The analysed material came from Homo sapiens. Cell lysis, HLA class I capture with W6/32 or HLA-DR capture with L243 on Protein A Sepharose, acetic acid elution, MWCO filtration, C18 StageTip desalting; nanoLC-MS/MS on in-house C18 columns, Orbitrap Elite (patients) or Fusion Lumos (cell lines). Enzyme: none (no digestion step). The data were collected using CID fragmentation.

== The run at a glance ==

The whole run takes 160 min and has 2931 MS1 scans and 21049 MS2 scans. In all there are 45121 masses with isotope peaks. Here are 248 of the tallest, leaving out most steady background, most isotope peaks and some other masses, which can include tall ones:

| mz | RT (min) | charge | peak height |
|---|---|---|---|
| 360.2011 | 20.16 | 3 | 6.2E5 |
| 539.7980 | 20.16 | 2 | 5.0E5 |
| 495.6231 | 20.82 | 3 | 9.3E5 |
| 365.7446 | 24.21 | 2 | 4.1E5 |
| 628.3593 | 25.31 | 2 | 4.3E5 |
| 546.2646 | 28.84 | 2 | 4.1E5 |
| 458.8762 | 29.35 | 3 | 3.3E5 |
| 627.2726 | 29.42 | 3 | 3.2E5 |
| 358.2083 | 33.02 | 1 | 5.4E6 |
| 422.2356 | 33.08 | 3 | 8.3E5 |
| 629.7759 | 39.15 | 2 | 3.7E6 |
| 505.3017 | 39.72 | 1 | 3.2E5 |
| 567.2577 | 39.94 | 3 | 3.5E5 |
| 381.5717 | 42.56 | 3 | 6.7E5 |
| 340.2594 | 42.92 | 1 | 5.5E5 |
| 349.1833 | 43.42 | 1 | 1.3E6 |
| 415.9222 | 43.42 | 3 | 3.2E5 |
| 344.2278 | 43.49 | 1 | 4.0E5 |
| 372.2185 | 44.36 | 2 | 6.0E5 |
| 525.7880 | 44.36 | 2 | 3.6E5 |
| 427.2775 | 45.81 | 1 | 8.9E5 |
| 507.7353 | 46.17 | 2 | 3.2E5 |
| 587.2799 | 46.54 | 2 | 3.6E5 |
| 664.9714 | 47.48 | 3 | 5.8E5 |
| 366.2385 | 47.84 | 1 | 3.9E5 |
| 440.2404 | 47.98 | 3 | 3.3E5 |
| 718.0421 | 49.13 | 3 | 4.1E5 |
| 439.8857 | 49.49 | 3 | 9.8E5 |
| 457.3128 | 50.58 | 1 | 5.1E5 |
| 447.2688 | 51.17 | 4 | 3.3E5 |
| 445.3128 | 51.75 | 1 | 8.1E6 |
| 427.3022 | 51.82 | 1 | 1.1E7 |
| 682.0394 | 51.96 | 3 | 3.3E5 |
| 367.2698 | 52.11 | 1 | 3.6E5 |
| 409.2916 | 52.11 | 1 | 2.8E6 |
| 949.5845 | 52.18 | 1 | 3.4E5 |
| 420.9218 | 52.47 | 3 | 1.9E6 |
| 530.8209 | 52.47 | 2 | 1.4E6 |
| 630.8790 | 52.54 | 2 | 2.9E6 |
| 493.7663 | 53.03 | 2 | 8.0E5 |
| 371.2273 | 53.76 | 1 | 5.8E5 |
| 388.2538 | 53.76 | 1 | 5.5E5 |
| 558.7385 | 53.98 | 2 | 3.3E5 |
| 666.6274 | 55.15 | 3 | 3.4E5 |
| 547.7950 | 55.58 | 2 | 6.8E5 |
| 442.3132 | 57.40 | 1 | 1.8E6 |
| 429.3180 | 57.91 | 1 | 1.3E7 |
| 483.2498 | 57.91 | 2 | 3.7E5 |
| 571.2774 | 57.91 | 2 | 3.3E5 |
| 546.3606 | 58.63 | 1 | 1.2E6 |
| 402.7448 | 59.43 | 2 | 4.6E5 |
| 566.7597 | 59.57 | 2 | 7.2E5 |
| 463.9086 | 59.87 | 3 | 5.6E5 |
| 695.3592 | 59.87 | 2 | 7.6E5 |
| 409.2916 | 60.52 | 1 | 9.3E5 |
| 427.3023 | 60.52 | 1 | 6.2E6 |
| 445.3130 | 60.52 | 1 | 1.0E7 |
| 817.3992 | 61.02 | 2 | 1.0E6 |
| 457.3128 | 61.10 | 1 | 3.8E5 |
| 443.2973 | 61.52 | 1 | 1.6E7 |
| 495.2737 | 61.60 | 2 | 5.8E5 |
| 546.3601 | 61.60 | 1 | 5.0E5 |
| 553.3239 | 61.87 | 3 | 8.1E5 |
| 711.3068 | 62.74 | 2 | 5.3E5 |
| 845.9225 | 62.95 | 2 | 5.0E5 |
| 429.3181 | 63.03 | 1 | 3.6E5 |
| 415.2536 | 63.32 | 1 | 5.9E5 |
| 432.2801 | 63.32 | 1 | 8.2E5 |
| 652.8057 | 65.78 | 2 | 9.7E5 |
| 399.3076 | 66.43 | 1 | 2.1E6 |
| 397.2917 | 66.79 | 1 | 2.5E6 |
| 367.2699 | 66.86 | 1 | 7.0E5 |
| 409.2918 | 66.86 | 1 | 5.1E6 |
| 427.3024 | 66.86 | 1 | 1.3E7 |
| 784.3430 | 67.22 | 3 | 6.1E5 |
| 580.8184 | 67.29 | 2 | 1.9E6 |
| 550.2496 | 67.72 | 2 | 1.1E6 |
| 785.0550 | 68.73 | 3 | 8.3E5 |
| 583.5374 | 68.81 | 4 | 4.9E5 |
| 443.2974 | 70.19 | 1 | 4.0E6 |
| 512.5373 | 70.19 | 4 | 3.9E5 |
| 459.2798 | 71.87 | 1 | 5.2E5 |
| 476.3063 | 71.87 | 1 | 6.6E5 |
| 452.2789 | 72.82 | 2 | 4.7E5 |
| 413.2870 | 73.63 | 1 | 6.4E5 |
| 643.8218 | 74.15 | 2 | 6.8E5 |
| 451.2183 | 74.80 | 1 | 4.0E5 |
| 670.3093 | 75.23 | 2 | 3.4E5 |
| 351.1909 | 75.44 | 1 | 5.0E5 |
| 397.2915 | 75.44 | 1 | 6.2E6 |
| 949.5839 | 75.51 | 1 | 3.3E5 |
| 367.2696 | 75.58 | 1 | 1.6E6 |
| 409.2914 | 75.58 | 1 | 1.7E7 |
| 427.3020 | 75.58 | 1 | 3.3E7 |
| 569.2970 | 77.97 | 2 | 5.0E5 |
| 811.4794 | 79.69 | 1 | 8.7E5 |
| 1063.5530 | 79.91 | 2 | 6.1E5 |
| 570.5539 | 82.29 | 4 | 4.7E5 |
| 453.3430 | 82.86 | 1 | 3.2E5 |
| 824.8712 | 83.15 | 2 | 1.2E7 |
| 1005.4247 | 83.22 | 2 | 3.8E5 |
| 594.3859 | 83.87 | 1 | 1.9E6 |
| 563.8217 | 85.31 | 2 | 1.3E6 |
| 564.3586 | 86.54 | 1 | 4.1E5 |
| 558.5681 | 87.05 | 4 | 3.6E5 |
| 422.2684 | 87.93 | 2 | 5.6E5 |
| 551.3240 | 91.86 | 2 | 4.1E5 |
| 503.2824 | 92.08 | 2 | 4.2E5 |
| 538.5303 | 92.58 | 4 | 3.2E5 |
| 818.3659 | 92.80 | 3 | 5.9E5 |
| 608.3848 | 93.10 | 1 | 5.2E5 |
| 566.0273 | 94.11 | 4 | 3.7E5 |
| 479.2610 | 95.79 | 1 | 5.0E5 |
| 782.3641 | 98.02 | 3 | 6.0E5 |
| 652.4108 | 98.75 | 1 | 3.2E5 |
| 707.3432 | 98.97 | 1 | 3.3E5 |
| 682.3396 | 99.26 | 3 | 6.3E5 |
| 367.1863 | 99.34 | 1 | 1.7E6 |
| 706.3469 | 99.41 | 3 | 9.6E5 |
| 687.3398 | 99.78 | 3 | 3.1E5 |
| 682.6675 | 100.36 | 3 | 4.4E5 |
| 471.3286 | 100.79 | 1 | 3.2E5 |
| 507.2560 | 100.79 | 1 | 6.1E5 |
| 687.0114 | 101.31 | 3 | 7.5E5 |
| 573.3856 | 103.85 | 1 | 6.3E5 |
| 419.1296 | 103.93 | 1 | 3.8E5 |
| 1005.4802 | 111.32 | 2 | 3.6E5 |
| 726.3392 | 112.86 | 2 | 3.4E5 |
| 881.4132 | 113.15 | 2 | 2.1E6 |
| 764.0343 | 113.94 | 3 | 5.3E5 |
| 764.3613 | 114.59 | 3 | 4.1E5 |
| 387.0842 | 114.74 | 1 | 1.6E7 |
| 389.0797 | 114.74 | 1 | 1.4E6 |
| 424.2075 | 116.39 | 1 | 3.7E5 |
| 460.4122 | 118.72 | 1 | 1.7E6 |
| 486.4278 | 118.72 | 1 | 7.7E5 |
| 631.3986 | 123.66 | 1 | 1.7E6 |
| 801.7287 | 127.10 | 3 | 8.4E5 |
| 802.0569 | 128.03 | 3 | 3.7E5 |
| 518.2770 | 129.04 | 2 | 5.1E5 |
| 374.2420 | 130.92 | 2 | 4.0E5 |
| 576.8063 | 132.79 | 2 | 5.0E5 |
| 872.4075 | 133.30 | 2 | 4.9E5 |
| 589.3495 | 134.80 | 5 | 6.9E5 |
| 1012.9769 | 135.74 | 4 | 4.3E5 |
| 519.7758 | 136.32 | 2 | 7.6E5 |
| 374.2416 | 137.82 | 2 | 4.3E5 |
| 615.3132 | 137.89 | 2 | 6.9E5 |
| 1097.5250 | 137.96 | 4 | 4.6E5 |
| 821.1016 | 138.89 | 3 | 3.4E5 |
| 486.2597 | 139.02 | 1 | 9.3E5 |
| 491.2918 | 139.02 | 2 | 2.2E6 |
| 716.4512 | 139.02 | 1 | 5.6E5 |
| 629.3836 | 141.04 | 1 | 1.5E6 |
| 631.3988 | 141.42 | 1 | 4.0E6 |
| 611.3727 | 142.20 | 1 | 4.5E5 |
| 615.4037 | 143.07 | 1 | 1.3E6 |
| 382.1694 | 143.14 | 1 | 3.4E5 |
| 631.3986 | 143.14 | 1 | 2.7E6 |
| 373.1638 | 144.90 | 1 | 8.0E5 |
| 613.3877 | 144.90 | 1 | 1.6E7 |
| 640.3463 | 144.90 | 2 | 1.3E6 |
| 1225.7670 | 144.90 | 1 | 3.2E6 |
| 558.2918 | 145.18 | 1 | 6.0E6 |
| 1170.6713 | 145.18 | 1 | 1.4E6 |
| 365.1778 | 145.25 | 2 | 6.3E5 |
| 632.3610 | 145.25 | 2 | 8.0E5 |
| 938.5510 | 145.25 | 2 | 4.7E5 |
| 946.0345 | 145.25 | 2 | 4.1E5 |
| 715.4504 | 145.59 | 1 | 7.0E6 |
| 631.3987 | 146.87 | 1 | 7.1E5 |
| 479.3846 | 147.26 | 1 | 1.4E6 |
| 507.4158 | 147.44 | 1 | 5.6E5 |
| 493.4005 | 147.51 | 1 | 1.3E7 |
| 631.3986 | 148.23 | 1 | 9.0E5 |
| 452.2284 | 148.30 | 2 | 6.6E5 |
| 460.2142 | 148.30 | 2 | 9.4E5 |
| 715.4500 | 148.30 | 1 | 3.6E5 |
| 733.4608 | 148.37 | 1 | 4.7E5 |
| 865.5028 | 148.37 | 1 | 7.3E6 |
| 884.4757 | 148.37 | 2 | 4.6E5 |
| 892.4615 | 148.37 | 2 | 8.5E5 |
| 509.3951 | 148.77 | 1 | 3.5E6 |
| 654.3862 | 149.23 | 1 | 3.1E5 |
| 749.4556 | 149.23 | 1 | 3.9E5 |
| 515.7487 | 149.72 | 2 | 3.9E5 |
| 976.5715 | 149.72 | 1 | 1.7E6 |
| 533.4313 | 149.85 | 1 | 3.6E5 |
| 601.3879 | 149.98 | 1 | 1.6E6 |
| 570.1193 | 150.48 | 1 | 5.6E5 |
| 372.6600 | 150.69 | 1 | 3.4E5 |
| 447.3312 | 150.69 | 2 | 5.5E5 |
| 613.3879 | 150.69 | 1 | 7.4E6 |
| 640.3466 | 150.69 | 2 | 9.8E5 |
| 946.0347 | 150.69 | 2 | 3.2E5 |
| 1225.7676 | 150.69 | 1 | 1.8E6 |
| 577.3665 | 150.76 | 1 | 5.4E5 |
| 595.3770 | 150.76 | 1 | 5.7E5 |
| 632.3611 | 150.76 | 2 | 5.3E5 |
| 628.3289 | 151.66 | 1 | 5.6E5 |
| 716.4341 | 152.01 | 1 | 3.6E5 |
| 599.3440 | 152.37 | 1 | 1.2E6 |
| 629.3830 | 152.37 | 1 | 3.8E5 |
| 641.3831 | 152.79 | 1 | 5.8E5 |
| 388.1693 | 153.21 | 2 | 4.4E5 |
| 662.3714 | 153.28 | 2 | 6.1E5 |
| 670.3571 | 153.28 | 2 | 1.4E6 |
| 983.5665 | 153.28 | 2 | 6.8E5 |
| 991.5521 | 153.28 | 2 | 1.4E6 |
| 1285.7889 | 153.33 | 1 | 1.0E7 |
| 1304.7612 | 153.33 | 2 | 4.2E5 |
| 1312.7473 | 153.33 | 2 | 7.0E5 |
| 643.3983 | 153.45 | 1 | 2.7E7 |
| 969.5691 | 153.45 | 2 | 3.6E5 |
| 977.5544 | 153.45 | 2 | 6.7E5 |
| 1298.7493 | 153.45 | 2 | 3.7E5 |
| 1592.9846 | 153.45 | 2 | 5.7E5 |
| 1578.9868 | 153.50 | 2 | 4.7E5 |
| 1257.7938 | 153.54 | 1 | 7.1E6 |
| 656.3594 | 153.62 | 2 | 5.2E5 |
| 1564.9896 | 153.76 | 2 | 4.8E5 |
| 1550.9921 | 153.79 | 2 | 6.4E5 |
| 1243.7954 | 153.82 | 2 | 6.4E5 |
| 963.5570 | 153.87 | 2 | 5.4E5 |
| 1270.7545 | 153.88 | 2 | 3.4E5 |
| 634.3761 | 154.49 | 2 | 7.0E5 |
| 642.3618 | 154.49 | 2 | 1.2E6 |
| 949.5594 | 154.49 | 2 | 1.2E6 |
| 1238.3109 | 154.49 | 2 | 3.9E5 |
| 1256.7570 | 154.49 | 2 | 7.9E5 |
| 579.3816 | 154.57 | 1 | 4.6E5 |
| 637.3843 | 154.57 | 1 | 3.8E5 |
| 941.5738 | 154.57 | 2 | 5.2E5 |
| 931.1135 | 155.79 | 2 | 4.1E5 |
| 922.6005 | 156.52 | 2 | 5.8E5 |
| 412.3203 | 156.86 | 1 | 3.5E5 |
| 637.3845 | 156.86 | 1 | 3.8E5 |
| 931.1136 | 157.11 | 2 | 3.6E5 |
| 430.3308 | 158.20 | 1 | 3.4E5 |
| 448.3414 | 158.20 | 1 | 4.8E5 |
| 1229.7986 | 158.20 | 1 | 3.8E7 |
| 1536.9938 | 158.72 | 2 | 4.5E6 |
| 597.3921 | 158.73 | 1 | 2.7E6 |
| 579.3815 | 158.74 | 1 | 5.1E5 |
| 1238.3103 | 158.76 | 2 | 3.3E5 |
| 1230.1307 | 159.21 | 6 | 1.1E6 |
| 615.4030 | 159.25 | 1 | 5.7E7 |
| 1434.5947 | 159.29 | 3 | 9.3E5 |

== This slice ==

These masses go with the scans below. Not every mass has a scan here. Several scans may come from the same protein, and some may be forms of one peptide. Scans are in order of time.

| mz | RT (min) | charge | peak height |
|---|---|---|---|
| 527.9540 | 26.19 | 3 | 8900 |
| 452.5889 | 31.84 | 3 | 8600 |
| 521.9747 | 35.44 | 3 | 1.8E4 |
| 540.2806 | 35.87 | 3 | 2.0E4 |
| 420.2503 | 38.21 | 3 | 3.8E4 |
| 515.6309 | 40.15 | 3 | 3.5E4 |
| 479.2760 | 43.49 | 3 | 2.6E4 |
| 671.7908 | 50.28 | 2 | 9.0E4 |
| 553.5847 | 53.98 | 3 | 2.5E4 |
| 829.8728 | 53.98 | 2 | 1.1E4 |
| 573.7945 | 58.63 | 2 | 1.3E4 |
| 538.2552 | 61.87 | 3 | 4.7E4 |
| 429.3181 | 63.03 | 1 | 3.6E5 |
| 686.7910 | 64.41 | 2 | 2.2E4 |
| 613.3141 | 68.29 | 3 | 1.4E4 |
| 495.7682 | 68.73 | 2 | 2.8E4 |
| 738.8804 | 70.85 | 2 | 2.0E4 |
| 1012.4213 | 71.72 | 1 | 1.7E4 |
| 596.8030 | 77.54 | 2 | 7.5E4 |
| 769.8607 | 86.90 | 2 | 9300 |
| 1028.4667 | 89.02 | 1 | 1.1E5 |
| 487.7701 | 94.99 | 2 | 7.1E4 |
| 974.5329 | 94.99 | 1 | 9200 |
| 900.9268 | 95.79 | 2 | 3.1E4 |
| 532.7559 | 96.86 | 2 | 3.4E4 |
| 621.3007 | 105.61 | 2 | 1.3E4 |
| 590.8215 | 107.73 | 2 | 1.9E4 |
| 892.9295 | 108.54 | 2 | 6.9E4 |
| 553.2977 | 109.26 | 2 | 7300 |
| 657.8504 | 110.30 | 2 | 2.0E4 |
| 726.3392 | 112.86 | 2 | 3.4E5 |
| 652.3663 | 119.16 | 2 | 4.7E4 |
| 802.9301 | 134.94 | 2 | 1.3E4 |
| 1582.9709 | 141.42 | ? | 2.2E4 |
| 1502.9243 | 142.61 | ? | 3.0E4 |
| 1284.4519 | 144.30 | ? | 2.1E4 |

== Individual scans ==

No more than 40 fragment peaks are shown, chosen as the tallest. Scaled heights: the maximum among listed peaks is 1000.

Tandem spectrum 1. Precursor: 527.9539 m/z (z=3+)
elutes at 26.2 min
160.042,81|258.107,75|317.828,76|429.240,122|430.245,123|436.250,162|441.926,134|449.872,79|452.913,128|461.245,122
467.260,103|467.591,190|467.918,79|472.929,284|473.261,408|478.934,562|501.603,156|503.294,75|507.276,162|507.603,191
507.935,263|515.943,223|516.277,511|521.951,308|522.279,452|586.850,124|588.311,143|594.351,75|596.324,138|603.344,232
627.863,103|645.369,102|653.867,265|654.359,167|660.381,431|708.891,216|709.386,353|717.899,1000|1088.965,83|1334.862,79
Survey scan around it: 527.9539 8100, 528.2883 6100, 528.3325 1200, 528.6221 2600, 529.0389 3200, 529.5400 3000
Interpretation: FDKSKLKKTETQE (prob. 90%)
Peak identities: 258.107: y2-H2O+ | 521.951: precursor-H2O+++ | 522.279: precursor-NH3+++ | 588.311: b5-H2O+ | 594.351: b10-H2O++ | 596.324: y10++ | 603.344: b10++ | 645.369: b11-NH3++ | 653.867: b11++ | 660.381: y11++ | 708.891: b12-H2O++ | 709.386: b12-NH3++ | 717.899: b12++

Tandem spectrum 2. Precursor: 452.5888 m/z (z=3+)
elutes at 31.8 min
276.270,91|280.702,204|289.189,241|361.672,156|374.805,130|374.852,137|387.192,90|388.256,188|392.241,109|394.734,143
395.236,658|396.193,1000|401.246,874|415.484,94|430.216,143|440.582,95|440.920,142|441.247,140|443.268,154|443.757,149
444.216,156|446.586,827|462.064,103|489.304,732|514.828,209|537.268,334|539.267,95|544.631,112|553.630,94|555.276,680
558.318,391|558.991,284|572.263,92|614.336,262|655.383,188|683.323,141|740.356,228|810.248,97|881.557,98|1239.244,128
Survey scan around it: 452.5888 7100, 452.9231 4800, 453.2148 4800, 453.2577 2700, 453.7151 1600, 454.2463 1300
Interpretation: (pyro)-QTDKVPSKTVAAK (prob. 90%)
Peak identities: 289.189: y3+ | 361.672: b7-NH3++ | 388.256: y4+ | 392.241: y8-H2O++ | 401.246: y8++ | 446.586: precursor-H2O+++ | 489.304: y5+ | 514.828: y10++ | 537.268: b5-H2O+ | 555.276: b5+

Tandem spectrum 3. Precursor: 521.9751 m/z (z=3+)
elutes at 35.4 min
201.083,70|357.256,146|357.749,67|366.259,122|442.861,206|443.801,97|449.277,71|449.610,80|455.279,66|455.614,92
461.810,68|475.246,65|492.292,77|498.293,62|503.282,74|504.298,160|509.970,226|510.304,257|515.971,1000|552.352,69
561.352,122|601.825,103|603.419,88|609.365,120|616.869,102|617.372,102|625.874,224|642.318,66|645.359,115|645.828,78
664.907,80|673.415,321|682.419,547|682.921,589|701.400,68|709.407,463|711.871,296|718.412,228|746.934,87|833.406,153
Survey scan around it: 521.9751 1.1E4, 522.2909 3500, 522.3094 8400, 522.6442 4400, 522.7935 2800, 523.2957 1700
Interpretation: AEIEKFDKSKLKK (prob. 99%)
Peak identities: 201.083: b2+ | 357.256: y6-H2O++ | 357.749: y6-NH3++ | 366.259: y6++ | 455.279: y11+++ | 455.614: y11+++ M+1 | 498.293: y12+++ | 515.971: precursor-H2O+++ | 552.352: y9-H2O++ | 561.352: y9++ | 603.419: y5+ | 616.869: y10-H2O++ | 617.372: y10-NH3++ | 625.874: y10++ | 645.359: b11++ | 673.415: y11-H2O++ | 682.419: y11++ | 682.921: y11++ M+1 | 709.407: b12++ | 746.934: y12++ | 833.406: b7+

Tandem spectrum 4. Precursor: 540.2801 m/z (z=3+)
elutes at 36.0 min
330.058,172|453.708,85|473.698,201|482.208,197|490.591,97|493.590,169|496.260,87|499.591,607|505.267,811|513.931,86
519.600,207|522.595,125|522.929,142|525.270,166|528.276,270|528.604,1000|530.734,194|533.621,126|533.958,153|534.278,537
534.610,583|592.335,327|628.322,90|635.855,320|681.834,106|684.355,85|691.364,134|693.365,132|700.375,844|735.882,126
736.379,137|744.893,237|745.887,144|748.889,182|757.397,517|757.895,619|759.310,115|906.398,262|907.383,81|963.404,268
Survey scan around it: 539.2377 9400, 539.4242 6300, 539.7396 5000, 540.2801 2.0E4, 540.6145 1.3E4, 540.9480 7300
Interpretation: AGKELEKAKEVSENS (prob. 99%)
Peak identities: 496.260: y9++ | 534.278: precursor-H2O+++ | 534.610: precursor-NH3+++ | 592.335: b11++ | 628.322: b6+ | 635.855: b12++ | 681.834: y12++ | 691.364: b13-H2O++ | 700.375: b13++ | 745.887: y13++ | 748.889: b14-NH3++ | 757.397: b14++ | 757.895: b14++ M+1

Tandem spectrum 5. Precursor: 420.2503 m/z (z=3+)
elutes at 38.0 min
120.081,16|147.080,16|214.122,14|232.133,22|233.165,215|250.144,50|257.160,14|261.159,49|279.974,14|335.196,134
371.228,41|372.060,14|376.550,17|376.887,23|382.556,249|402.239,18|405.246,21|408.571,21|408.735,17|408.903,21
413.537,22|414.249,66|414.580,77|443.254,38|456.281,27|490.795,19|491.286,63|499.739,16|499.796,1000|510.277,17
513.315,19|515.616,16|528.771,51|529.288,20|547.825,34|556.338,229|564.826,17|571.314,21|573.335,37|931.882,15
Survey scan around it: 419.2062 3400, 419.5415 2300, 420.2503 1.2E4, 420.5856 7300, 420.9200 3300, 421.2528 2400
Interpretation: FLSKRNPRQI (prob. 90%)
Peak identities: 120.081: immonium F | 233.165: a2+ | 257.160: y4++ | 261.159: b2+ | 371.228: y9+++ | 414.249: precursor-H2O+++ | 414.580: precursor-H2O+++ M+1 | 456.281: y7++ | 490.795: y8-H2O++ | 491.286: b8-H2O++ | 499.796: y8++ | 513.315: y4+ | 547.825: y9-NH3++ | 556.338: y9++

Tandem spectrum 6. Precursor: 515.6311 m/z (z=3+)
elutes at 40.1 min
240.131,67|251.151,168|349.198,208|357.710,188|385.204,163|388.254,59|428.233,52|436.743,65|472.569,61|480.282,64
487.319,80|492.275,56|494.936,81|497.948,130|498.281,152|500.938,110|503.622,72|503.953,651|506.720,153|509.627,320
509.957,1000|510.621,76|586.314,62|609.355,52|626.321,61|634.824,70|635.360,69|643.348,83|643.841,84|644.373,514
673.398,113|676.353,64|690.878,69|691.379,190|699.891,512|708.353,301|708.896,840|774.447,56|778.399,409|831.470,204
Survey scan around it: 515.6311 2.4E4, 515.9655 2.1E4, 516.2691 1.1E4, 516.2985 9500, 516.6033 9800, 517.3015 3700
Interpretation: KEAKEKGTWVQLK (prob. 99%)
Peak identities: 240.131: b2-H2O+ | 349.198: b6-NH3++ | 357.710: b6++ | 388.254: y3+ | 428.233: b8-NH3++ | 436.743: b8++ | 480.282: y8++ | 487.319: y4+ | 509.627: precursor-H2O+++ | 509.957: precursor-NH3+++ | 586.314: b5+ | 634.824: b11-NH3++ | 635.360: y11-H2O++ | 643.348: b11++ | 644.373: y11++ | 673.398: y5+ | 690.878: b12-H2O++ | 691.379: b12-NH3++ | 699.891: b12++ | 708.896: y12++ | 774.447: y6+ | 831.470: y7+

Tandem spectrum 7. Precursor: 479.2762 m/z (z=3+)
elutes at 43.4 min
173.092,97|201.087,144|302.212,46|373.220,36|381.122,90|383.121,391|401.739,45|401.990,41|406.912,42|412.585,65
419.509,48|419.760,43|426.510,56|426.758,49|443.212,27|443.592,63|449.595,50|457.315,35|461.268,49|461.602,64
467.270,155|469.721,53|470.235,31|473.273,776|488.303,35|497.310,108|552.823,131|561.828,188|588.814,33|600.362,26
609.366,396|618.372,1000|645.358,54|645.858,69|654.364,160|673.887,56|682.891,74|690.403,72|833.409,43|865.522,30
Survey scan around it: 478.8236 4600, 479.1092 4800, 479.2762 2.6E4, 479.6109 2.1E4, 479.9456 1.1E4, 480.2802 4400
Against scan 3, the neutral mass is about 128.10 Da lighter. Shared peaks include scan 3's b2+, b7+ and b11++. Moved by the same mass, divided by the ion's charge: that scan's y6++ to 302.212 (y5++ here), y9++ to 497.310 (y8++ here), y10++ to 561.828 (y9++ here), y11++ to 618.372 (y10++ here), y11+++ to 412.585 (y10+++ here).
Interpretation: AEIEKFDKSKLK (prob. 99%)
Peak identities: 173.092: a2+ | 201.087: b2+ | 302.212: y5++ | 412.585: y10+++ | 443.212: b4+ | 457.315: y4-H2O+ | 473.273: precursor-H2O+++ | 488.303: y8-H2O++ | 497.310: y8++ | 552.823: y9-H2O++ | 561.828: y9++ | 588.814: b10++ | 609.366: y10-H2O++ | 618.372: y10++ | 645.358: b11++ | 645.858: b11++ M+1 | 673.887: y11-H2O++ | 682.891: y11++ | 833.409: b7+ | 865.522: y7+

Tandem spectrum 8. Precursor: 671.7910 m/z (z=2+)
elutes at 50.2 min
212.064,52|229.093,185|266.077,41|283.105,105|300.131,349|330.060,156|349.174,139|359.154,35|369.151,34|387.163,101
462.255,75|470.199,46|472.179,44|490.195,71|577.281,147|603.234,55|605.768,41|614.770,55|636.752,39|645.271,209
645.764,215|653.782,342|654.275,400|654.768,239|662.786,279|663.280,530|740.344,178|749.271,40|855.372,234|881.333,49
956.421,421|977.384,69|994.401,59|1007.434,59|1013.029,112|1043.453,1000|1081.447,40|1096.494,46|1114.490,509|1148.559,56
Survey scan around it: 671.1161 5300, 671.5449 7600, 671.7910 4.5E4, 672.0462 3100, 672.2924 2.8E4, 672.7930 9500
Interpretation: NNASTDYDLSDK (prob. 99%)
Peak identities: 212.064: b2-NH3+ | 229.093: b2+ | 283.105: b3-NH3+ | 300.131: b3+ | 349.174: y3+ | 369.151: b4-H2O+ | 387.163: b4+ | 462.255: y4+ | 470.199: b5-H2O+ | 577.281: y5+ | 603.234: b6+ | 605.768: y11-H2O++ | 614.770: y11++ | 662.786: precursor-H2O++ | 663.280: precursor-NH3++ | 740.344: y6+ | 749.271: b7-NH3+ | 855.372: y7+ | 881.333: b8+ | 956.421: y8+ | 977.384: b9-NH3+ | 994.401: b9+ | 1043.453: y9+ | 1081.447: b10+ | 1114.490: y10+

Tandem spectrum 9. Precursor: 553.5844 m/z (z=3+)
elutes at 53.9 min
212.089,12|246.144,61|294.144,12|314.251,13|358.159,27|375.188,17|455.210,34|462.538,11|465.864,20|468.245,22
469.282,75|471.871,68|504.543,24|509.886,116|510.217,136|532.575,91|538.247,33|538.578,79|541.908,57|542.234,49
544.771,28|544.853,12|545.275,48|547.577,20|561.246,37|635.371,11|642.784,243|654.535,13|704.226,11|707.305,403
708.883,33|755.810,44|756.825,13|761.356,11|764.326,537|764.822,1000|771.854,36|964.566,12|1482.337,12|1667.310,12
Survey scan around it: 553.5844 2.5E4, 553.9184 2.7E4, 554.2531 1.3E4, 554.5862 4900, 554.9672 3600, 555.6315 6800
Interpretation: SAKNQGAHDPDYENI (prob. 90%)
Peak identities: 246.144: y2+ | 358.159: y3-NH3+ | 375.188: y3+ | 455.210: b9++ | 538.247: y4+ | 547.577: precursor-H2O+++ | 561.246: b11++ | 642.784: b12++ | 707.305: b13++ | 755.810: b14-NH3++ | 764.326: b14++

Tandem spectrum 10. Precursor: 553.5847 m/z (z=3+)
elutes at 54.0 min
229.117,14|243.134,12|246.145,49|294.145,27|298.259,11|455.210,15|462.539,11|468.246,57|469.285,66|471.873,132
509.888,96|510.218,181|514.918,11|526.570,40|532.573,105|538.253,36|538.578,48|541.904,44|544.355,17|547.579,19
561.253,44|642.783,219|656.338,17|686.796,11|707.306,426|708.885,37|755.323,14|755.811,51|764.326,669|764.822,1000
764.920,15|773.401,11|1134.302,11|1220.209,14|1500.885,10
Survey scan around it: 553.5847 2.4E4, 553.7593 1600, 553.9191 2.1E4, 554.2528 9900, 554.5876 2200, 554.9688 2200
Same precursor as scan 9 and at about the same time. The peaks in common include scan 9's b9++, b11++, b12++, b13++, b14++, y2+ and y4+.
Interpretation: SAKNQGAHDPDYENI (prob. 90%)
Peak identities: 229.117: y2-NH3+ | 246.145: y2+ | 455.210: b9++ | 538.253: y4+ | 547.579: precursor-H2O+++ | 561.253: b11++ | 642.783: b12++ | 686.796: y12++ | 707.306: b13++ | 755.323: b14-H2O++ | 755.811: b14-NH3++ | 764.326: b14++ | 764.822: b14++ M+1

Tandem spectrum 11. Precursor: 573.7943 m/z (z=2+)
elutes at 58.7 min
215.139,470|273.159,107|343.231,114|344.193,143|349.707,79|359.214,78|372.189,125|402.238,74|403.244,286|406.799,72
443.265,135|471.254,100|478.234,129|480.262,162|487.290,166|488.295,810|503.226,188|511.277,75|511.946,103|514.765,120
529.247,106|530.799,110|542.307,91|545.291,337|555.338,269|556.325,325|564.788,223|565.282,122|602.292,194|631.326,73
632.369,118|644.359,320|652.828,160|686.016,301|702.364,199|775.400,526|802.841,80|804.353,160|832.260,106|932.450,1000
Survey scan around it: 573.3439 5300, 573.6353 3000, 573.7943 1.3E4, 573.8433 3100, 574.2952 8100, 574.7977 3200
Interpretation: SANVMVDSKPV (prob. 99%)
Peak identities: 215.139: y2+ | 343.231: y3+ | 344.193: a4+ | 372.189: b4+ | 503.226: b5+ | 545.291: y5+ | 564.788: precursor-H2O++ | 565.282: precursor-NH3++ | 602.292: b6+ | 644.359: y6+ | 775.400: y7+ | 804.353: b8+ | 932.450: b9+

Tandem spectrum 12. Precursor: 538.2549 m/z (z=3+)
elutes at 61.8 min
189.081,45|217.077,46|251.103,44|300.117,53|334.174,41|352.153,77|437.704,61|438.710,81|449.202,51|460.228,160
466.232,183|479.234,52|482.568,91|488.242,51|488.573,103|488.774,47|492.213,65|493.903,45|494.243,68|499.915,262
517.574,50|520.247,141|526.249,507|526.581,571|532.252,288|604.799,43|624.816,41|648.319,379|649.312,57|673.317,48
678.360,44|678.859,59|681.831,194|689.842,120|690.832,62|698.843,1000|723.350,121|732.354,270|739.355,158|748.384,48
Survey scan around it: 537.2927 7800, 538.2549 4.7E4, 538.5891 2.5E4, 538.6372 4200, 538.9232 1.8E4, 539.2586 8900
Interpretation: DTTSKFGHGRFQTM (prob. 99%)
Peak identities: 251.103: y2+ | 300.117: b3-H2O+ | 437.704: b8++ | 438.710: y7++ | 466.232: y12+++ | 499.915: y13+++ | 532.252: precursor-H2O+++ | 604.799: y10++ | 648.319: y11++ | 673.317: b12-NH3++ | 681.831: b12++ | 689.842: y12-H2O++ | 698.843: y12++ | 723.350: b13-H2O++ | 732.354: b13++ | 739.355: y6+

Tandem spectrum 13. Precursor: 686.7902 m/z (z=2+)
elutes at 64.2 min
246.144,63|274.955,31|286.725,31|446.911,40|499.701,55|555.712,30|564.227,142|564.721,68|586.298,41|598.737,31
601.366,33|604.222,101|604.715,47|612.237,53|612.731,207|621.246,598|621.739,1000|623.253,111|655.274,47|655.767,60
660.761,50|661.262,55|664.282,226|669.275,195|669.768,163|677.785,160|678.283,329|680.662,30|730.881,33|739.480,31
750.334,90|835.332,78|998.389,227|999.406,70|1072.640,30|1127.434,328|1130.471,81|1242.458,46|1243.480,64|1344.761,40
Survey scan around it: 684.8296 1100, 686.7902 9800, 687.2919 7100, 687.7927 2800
Against scan 9, this peptide measures about 286.17 Da lighter. The peaks in common include that scan's y2+. Moved by the same mass, divided by the ion's charge: that scan's b12++ to 499.701 (b9++ here), b13++ to 564.227 (b10++ here), b14++ to 621.246 (b11++ here).
Interpretation: NQGAHDPDYENI (prob. 99%)
Peak identities: 246.144: y2+ | 499.701: b9++ | 555.712: b10-NH3++ | 564.227: b10++ | 612.237: b11-H2O++ | 612.731: b11-NH3++ | 621.246: b11++ | 623.253: b6+ | 677.785: precursor-H2O++ | 678.283: precursor-NH3++ | 750.334: y6+ | 835.332: b8+ | 998.389: b9+ | 1127.434: b10+ | 1130.471: y10+

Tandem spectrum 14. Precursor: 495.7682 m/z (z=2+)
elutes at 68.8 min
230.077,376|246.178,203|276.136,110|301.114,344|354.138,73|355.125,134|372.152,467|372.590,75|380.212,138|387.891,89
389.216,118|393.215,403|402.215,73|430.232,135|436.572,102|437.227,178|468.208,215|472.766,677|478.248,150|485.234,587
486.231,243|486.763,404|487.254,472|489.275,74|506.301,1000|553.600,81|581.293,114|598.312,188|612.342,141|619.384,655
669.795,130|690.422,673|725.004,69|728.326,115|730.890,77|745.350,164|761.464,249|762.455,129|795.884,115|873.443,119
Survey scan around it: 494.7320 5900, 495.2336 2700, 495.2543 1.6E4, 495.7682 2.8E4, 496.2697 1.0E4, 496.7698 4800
Interpretation: DNAAIIM(ox)KV (prob. 99%)
Peak identities: 230.077: b2+ | 246.178: y2+ | 276.136: internal-M(ox)K | 301.114: b3+ | 354.138: b4-H2O+ | 355.125: b4-NH3+ | 372.152: b4+ | 393.215: y3+ | 437.227: b8++ | 468.208: b5-NH3+ | 485.234: b5+ | 486.763: precursor-H2O++ | 487.254: precursor-NH3++ | 489.275: y4-NH3+ | 506.301: y4+ | 581.293: b6-NH3+ | 598.312: b6+ | 619.384: y5+ | 690.422: y6+ | 728.326: b7-NH3+ | 745.350: b7+ | 761.464: y7+ | 873.443: b8+

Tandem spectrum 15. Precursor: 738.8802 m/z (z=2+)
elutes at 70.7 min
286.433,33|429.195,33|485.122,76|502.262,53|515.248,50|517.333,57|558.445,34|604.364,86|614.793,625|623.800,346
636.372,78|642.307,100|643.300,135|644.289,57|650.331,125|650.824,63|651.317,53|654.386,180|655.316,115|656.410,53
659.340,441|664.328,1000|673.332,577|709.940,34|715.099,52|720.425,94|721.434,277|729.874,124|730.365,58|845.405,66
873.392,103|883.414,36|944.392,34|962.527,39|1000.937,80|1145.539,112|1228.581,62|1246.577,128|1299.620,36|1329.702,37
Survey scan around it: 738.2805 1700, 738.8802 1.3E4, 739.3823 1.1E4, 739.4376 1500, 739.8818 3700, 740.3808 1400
Interpretation: SNVDVETQSGKTVI (prob. 98%)
Peak identities: 515.248: b5+ | 517.333: y5+ | 604.364: y6+ | 614.793: b12-H2O++ | 623.800: b12++ | 644.289: b6+ | 664.328: b13-H2O++ | 673.332: b13++ | 729.874: precursor-H2O++ | 730.365: precursor-NH3++ | 873.392: b8+ | 962.527: y9+ | 1145.539: b11+ | 1228.581: b12-H2O+ | 1246.577: b12+

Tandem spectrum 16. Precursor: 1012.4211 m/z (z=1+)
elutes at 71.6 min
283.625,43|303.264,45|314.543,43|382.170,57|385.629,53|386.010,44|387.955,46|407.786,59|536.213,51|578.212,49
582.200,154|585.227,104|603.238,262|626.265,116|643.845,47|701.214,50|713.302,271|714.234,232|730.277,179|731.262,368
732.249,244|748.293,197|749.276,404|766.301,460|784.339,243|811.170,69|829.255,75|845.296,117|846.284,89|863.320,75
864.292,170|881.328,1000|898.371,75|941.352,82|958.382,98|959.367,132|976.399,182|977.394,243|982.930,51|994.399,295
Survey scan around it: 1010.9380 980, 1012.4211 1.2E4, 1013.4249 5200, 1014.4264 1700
Relative to scan 8, this peptide measures about 330.15 Da lighter. Shared peaks include scan 8's b6+ and b8+. Moved by the same mass: scan 8's y8+ to 626.265 (y5+ here), y9+ to 713.302 (y6+ here), y10+ to 784.339 (y7+ here).
Interpretation: NNASTDYDL (prob. 99%)
Peak identities: 585.227: b6-H2O+ | 603.238: b6+ | 626.265: y5+ | 713.302: y6+ | 748.293: b7-H2O+ | 749.276: b7-NH3+ | 766.301: b7+ | 784.339: y7+ | 863.320: b8-H2O+ | 864.292: b8-NH3+ | 881.328: b8+ | 898.371: y8+ | 994.399: precursor-H2O+

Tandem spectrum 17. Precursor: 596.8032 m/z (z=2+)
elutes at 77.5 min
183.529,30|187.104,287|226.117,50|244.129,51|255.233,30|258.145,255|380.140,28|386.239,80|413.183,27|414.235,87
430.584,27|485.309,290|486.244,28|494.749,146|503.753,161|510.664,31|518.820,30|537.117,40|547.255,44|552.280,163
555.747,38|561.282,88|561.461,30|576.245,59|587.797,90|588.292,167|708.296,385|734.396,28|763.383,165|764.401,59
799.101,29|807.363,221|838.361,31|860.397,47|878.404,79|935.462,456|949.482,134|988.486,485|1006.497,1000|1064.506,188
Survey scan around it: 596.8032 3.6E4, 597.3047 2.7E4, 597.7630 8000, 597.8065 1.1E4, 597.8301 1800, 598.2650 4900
Interpretation: KDWYDVKAPA (prob. 99%)
Peak identities: 226.117: b2-H2O+ | 244.129: b2+ | 258.145: y3+ | 386.239: y4+ | 413.183: b3-NH3+ | 414.235: internal-DVKA | 485.309: y5+ | 494.749: b8-H2O++ | 503.753: b8++ | 552.280: b9++ | 576.245: b4-NH3+ | 587.797: precursor-H2O++ | 588.292: precursor-NH3++ | 708.296: b5+ | 807.363: b6+ | 935.462: b7+ | 949.482: y8+ | 988.486: b8-H2O+ | 1006.497: b8+ | 1064.506: y9+

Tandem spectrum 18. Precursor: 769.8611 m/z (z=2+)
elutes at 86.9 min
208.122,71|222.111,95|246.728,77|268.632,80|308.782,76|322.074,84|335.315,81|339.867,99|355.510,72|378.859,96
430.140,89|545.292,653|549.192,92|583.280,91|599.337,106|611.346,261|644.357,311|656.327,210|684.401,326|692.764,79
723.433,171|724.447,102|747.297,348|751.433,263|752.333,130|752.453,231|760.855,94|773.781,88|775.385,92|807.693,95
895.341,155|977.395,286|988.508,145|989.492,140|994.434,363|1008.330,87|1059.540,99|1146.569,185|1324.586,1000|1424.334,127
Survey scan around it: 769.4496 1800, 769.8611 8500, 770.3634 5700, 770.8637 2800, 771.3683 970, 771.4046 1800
Against scan 11, this peptide measures about 392.13 Da heavier. Shared peaks include scan 11's y5+, y6+ and y7+. Shifted by that mass: scan 11's b5+ to 895.341 (b8+ here), b6+ to 994.434 (b9+ here), b9+ to 1324.586 (b12+ here).
Interpretation: DNYSANVMVDSKPV (prob. 90%)
Peak identities: 545.292: y5+ | 644.357: y6+ | 747.297: b7-NH3+ | 760.855: precursor-H2O++ | 775.385: y7+ | 895.341: b8+ | 977.395: b9-NH3+ | 988.508: y9+ | 994.434: b9+ | 1059.540: y10+ | 1146.569: y11+ | 1324.586: b12+

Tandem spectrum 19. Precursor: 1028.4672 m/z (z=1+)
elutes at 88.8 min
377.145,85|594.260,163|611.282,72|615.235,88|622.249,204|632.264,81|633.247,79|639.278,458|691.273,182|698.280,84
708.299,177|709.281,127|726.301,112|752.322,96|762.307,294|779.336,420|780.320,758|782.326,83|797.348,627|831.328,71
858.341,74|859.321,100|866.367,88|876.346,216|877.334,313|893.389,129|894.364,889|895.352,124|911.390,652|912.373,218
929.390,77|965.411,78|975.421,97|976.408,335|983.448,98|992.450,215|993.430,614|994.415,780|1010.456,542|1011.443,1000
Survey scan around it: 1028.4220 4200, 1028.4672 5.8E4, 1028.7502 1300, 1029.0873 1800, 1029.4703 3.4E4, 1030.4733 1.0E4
Interpretation: VFDNYSANV (prob. 99%)
Peak identities: 377.145: internal-FDN | 611.282: a5+ | 622.249: b5-NH3+ | 639.278: b5+ | 708.299: b6-H2O+ | 709.281: b6-NH3+ | 726.301: b6+ | 779.336: b7-H2O+ | 780.320: b7-NH3+ | 782.326: y7+ | 797.348: b7+ | 893.389: b8-H2O+ | 894.364: b8-NH3+ | 911.390: b8+ | 912.373: y8-NH3+ | 929.390: y8+ | 1010.456: precursor-H2O+ | 1011.443: precursor-NH3+

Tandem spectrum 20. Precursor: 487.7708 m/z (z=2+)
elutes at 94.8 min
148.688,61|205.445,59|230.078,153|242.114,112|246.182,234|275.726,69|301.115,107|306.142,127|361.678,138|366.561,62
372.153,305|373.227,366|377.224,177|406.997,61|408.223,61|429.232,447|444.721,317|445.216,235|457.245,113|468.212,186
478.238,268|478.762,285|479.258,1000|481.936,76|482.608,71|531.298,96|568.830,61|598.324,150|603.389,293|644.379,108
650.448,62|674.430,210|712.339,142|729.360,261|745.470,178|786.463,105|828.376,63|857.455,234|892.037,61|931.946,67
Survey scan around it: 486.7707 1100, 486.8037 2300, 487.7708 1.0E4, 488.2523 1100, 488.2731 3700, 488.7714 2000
Relative to scan 14, the neutral mass is about 15.99 Da lighter. Recurring here: that scan's b2+, b3+, b4+, b6+ and y2+. Moved by the same mass, divided by the ion's charge: that scan's b7+ to 729.360, b8+ to 857.455, b8++ to 429.232, y3+ to 377.224, y5+ to 603.389.
Interpretation: DNAAIIMKV (prob. 99%)
Peak identities: 230.078: b2+ | 246.182: y2+ | 301.115: b3+ | 372.153: b4+ | 373.227: internal-IMK | 377.224: y3+ | 429.232: b8++ | 468.212: b5-NH3+ | 478.762: precursor-H2O++ | 479.258: precursor-NH3++ | 598.324: b6+ | 603.389: y5+ | 674.430: y6+ | 712.339: b7-NH3+ | 729.360: b7+ | 745.470: y7+ | 857.455: b8+

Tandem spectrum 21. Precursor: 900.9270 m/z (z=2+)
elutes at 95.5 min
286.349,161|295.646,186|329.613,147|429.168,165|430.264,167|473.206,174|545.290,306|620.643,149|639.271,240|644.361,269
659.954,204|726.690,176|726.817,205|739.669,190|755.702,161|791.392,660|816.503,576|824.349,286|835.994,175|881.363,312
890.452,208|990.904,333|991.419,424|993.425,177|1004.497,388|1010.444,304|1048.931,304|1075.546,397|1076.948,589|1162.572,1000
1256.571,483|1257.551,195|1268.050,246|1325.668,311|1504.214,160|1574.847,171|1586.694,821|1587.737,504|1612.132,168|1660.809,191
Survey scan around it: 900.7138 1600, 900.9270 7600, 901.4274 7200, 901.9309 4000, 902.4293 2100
Compared with scan 18, the neutral mass is about 262.13 Da heavier. The peaks in common include that scan's y5+ and y6+. Shifted by that mass: that scan's b9+ to 1256.571 (b11+ here), b12+ to 1586.694 (b14+ here).
Interpretation: VFDNYSANVM(ox)VDSKPV (prob. 99%)
Peak identities: 430.264: y4+ | 545.290: y5+ | 639.271: b5+ | 644.361: y6+ | 791.392: y7+ | 890.452: y8+ | 993.425: b9-NH3+ | 1004.497: y9+ | 1010.444: b9+ | 1075.546: y10+ | 1162.572: y11+ | 1256.571: b11+ | 1586.694: b14+

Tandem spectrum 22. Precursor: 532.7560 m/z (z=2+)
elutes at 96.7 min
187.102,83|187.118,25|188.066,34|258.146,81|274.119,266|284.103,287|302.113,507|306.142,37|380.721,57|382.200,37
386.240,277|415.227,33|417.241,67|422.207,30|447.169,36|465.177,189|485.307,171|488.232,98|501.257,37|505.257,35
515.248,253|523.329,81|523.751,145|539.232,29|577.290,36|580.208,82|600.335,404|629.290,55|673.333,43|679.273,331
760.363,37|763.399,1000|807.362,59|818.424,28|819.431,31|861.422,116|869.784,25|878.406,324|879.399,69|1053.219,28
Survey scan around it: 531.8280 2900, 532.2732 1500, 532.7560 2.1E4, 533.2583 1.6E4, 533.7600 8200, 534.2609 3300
Against scan 17, this peptide measures about 128.09 Da lighter. The peaks in common include scan 17's y3+, y4+ and y5+. Shifted by that mass, divided by the ion's charge: that scan's b5+ to 580.208 (b4+ here), b6+ to 679.273 (b5+ here), b7+ to 807.362 (b6+ here), b8+ to 878.406 (b7+ here), b9++ to 488.232 (b8++ here).
Interpretation: DWYDVKAPA (prob. 99%)
Peak identities: 258.146: y3+ | 274.119: a2+ | 284.103: b2-H2O+ | 302.113: b2+ | 382.200: y7++ | 386.240: y4+ | 447.169: b3-H2O+ | 465.177: b3+ | 485.307: y5+ | 488.232: b8++ | 523.751: precursor-H2O++ | 580.208: b4+ | 600.335: y6+ | 679.273: b5+ | 763.399: y7+ | 807.362: b6+ | 878.406: b7+

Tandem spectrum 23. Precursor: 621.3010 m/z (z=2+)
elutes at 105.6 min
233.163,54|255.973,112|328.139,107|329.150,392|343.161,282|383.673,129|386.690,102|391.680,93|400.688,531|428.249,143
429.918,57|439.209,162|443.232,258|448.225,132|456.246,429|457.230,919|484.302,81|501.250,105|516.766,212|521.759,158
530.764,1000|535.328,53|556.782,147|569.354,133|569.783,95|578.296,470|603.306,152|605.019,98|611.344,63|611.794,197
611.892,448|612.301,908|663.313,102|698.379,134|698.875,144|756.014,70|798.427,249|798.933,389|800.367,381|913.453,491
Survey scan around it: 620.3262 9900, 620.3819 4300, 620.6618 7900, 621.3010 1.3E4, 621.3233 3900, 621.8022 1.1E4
Interpretation: unknown

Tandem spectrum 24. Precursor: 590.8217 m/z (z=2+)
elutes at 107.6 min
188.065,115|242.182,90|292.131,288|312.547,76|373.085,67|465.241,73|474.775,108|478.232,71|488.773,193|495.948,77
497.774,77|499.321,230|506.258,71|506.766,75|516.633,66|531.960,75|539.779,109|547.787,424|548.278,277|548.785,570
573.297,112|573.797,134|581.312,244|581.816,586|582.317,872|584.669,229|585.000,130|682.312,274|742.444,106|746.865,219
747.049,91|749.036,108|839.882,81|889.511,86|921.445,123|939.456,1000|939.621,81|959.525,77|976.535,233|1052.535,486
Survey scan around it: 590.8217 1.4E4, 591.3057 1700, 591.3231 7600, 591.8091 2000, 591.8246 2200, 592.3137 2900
Interpretation: KISGIKDFSW (prob. 99%)
Peak identities: 242.182: b2+ | 292.131: y2+ | 488.773: b9++ | 499.321: b5+ | 581.816: precursor-H2O++ | 582.317: precursor-NH3++ | 682.312: y5+ | 742.444: b7+ | 889.511: b8+ | 921.445: y8-H2O+ | 939.456: y8+ | 959.525: b9-NH3+ | 976.535: b9+ | 1052.535: y9+

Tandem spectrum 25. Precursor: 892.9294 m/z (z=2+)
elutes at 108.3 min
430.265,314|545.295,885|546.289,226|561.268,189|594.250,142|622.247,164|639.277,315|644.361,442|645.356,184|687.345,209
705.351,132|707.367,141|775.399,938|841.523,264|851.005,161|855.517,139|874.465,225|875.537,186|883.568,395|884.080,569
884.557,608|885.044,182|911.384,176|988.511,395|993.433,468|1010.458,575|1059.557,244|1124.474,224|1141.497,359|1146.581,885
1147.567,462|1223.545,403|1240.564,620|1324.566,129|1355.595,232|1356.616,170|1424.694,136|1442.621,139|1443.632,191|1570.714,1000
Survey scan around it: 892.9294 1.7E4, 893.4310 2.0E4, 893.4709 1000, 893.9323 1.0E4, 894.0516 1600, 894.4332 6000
Relative to scan 21, this peptide measures about 16.00 Da lighter. Recurring here: scan 21's b5+, b9+, y4+, y5+ and y6+. Moved by the same mass: scan 21's b11+ to 1240.564, b14+ to 1570.714, y7+ to 775.399, y8+ to 874.465, y9+ to 988.511.
Interpretation: VFDNYSANVMVDSKPV (prob. 99%)
Peak identities: 430.265: y4+ | 545.295: y5+ | 622.247: b5-NH3+ | 639.277: b5+ | 644.361: y6+ | 775.399: y7+ | 874.465: y8+ | 911.384: b8+ | 988.511: y9+ | 993.433: b9-NH3+ | 1010.458: b9+ | 1059.557: y10+ | 1124.474: b10-NH3+ | 1141.497: b10+ | 1146.581: y11+ | 1223.545: b11-NH3+ | 1240.564: b11+ | 1355.595: b12+ | 1442.621: b13+ | 1443.632: b13+ M+1 | 1570.714: b14+

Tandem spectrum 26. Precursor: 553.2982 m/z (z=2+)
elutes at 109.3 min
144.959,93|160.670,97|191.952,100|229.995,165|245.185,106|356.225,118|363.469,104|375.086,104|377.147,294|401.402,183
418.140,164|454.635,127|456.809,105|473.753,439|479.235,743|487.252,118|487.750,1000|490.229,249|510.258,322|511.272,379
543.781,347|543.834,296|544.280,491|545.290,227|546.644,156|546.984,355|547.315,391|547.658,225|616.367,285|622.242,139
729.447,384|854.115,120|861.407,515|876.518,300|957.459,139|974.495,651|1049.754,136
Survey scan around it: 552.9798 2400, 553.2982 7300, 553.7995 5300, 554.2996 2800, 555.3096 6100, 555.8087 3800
Interpretation: NDFINKELI (prob. 90%)
Peak identities: 245.185: y2+ | 377.147: b3+ | 479.235: b8-NH3++ | 487.750: b8++ | 490.229: b4+ | 616.367: y5+ | 729.447: y6+ | 861.407: b7+ | 876.518: y7+ | 957.459: b8-NH3+ | 974.495: b8+

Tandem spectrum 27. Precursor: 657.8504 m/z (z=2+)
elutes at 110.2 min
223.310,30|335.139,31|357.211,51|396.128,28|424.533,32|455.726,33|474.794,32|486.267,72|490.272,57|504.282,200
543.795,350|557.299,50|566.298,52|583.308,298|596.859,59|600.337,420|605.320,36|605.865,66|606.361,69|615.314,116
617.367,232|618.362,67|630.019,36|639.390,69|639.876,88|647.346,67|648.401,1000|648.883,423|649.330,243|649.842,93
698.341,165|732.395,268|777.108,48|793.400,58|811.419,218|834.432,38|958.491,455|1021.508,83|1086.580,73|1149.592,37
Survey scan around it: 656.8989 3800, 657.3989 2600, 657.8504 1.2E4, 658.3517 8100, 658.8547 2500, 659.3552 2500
Interpretation: DLKFIDTTSKF (prob. 99%)
Peak identities: 357.211: b3+ | 486.267: b4-H2O+ | 504.282: b4+ | 543.795: y9++ | 566.298: b10-H2O++ | 583.308: y5+ | 600.337: y10++ | 617.367: b5+ | 649.330: precursor-NH3++ | 698.341: y6+ | 732.395: b6+ | 793.400: y7-H2O+ | 811.419: y7+ | 958.491: y8+ | 1021.508: b9+ | 1086.580: y9+

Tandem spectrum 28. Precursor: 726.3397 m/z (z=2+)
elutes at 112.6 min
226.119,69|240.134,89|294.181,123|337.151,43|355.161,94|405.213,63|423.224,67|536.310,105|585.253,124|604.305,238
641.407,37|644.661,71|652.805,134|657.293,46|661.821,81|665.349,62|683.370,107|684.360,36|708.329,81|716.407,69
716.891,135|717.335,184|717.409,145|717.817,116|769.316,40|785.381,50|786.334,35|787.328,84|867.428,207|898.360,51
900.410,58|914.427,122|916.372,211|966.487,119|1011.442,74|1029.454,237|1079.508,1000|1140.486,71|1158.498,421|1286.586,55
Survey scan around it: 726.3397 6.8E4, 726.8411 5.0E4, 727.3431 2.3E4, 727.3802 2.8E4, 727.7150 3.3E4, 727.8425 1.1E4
Interpretation: (ac)-SDKPDMAEIEKF (prob. 99%)
Peak identities: 294.181: y2+ | 355.161: b3-H2O+ | 405.213: y3-H2O+ | 423.224: y3+ | 536.310: y4+ | 585.253: b5+ | 604.305: y10++ | 657.293: internal-PDMAEI | 661.821: y11++ | 665.349: y5+ | 717.335: precursor-H2O++ | 769.316: b7-H2O+ | 787.328: b7+ | 867.428: y7+ | 898.360: b8-H2O+ | 916.372: b8+ | 1011.442: b9-H2O+ | 1029.454: b9+ | 1079.508: y9+ | 1140.486: b10-H2O+ | 1158.498: b10+ | 1286.586: b11+

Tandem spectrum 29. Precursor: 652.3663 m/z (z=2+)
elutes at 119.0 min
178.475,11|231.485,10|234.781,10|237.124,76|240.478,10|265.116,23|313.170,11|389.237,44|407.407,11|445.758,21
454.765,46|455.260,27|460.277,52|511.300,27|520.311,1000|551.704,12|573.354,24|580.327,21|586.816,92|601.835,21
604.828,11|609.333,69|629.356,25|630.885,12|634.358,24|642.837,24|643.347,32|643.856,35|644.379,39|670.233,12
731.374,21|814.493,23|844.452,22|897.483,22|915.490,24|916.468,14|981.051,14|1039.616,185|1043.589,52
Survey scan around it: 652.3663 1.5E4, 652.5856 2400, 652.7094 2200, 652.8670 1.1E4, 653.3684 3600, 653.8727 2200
Interpretation: TYPQGLALAKEI (prob. 99%)
Peak identities: 237.124: a2+ | 265.116: b2+ | 389.237: y3+ | 460.277: y4+ | 511.300: y10-H2O++ | 520.311: y10++ | 573.354: y5+ | 586.816: b11++ | 601.835: y11++ | 643.347: precursor-H2O++ | 643.856: precursor-NH3++ | 731.374: b7+ | 814.493: y8+ | 844.452: b8+ | 897.483: b9-H2O+ | 915.490: b9+ | 1039.616: y10+ | 1043.589: b10+

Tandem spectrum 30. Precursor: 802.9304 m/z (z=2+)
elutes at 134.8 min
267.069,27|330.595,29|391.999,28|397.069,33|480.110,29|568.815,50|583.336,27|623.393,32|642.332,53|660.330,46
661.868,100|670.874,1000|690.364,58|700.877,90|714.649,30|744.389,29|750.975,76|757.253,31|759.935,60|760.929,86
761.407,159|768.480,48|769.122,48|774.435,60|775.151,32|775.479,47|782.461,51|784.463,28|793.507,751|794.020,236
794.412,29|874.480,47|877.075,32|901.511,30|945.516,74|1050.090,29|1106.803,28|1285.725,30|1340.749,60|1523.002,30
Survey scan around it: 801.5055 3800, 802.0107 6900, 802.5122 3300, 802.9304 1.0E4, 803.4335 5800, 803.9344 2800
Compared with scan 29, the neutral mass is about 301.13 Da heavier. Shifted by that mass, divided by the ion's charge: scan 29's y3+ to 690.364 (y6+ here), y4+ to 761.407 (y7+ here), y5+ to 874.480 (y8+ here), y10+ to 1340.749 (y13+ here), y10++ to 670.874 (y13++ here).
Interpretation: TYPQGLALAKEIDSV (prob. 99%)
Peak identities: 642.332: b6-H2O+ | 660.330: b6+ | 661.868: y13-H2O++ | 670.874: y13++ | 690.364: y6+ | 700.877: b13++ | 744.389: b14++ | 761.407: y7+ | 794.412: precursor-NH3++ | 874.480: y8+ | 945.516: y9+ | 1285.725: b12+ | 1340.749: y13+

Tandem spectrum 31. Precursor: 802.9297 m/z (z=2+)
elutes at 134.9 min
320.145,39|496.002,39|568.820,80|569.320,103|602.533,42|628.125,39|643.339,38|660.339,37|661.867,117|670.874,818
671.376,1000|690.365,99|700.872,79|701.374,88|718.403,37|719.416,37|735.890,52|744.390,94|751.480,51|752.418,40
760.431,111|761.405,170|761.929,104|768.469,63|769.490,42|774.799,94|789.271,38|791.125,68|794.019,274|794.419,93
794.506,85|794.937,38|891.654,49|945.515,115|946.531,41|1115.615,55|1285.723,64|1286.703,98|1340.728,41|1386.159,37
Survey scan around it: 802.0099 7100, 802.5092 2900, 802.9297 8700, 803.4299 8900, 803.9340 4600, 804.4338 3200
Same precursor as scan 30 and at about the same time. Shared peaks include scan 30's b12+, b13++, b14++, y6+, y7+, y9+, y13+ and y13++.
Interpretation: TYPQGLALAKEIDSV (prob. 99%)
Peak identities: 320.145: y3+ | 660.339: b6+ | 661.867: y13-H2O++ | 670.874: y13++ | 671.376: y13++ M+1 | 690.365: y6+ | 700.872: b13++ | 701.374: b13++ M+1 | 735.890: b14-NH3++ | 744.390: b14++ | 752.418: y14++ | 761.405: y7+ | 794.419: precursor-NH3++ | 945.515: y9+ | 1115.615: y11+ | 1285.723: b12+ | 1340.728: y13+

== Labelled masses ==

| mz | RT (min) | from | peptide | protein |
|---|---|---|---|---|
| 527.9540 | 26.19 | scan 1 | FDKSKLKKTETQE | TMSB4X (or a close relative) |
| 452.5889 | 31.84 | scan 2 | (pyro)-QTDKVPSKTVAAK | TOP2B |
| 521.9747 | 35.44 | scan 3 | AEIEKFDKSKLKK | TMSB4X (or a close relative) |
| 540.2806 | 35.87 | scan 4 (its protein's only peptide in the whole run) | AGKELEKAKEVSENS | CASS4 (rests on one peptide) |
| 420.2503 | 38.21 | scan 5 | FLSKRNPRQI | RPL24 |
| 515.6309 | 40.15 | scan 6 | KEAKEKGTWVQLK | RPL21 |
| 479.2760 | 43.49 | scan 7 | AEIEKFDKSKLK | TMSB4X (or a close relative) |
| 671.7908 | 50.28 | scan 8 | NNASTDYDLSDK | RPL3 |
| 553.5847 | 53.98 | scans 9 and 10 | SAKNQGAHDPDYENI | MCEMP1 |
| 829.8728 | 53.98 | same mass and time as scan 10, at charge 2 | SAKNQGAHDPDYENI | MCEMP1 |
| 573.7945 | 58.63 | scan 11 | SANVMVDSKPV | RAC2 |
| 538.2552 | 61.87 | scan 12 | DTTSKFGHGRFQTM | RPL3 |
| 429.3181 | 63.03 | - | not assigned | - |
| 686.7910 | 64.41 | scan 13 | NQGAHDPDYENI | MCEMP1 |
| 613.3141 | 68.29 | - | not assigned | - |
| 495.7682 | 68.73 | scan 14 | DNAAIIM(ox)KV | GMFG |
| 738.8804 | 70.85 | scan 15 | SNVDVETQSGKTVI | AHNAK |
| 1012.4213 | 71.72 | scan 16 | NNASTDYDL | RPL3 |
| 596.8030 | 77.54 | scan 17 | KDWYDVKAPA | RPS3A |
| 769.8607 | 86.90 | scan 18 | DNYSANVMVDSKPV | RAC2 |
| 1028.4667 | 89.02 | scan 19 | VFDNYSANV | RAC2 (or a close relative) |
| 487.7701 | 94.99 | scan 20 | DNAAIIMKV | GMFG |
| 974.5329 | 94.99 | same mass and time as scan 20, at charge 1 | DNAAIIMKV | GMFG |
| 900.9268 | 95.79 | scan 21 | VFDNYSANVM(ox)VDSKPV | RAC2 |
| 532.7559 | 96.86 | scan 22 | DWYDVKAPA | RPS3A |
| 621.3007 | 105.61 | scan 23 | not assigned | - |
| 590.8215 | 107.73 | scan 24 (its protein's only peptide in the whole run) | KISGIKDFSW | EIF3B (rests on one peptide) |
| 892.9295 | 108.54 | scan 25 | VFDNYSANVMVDSKPV | RAC2 |
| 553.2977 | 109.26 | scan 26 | NDFINKELI | TOP2B (or a close relative) |
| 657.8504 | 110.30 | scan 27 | DLKFIDTTSKF | RPL3 |
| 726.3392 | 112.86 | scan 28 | (ac)-SDKPDMAEIEKF | TMSB4X |
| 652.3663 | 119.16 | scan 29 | TYPQGLALAKEI | RAC2 |
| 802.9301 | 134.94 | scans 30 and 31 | TYPQGLALAKEIDSV | RAC2 |
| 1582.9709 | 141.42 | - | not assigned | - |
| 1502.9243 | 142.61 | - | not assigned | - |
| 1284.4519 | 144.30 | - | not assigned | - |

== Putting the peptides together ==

- Scans 1, 3, 7 and 28: 4 peptides of Thymosin beta-4 (TMSB4X, P62328). These scans cover residues 2-25 of its 44 residues. 3 of the peptides could also come from a close relative.
- Scans 2 and 26: 2 peptides of DNA topoisomerase 2-beta (TOP2B, Q02880). These scans cover residues 717-725 and 1483-1495 of its 1626 residues. 1 of the peptides could also come from a close relative.
- Scans 8, 12, 16 and 27: 4 peptides of Large ribosomal subunit protein uL3 (RPL3, P39023). These scans cover residues 301-312 and 364-382 of its 403 residues.
- Scans 9, 10 and 13: 2 peptides of Mast cell-expressed membrane protein 1 (MCEMP1, Q8IX19). These scans cover residues 27-41 of its 187 residues.
- Scans 11, 18, 19, 21, 25, 29, 30 and 31: 6 peptides of Ras-related C3 botulinum toxin substrate 2 (RAC2, P15153). These scans cover residues 36-51 and 138-152 of its 192 residues. 1 of the peptides could also come from a close relative.
- Scans 17 and 22: 2 peptides of Small ribosomal subunit protein eS1 (RPS3A, P61247). These scans cover residues 28-37 of its 264 residues.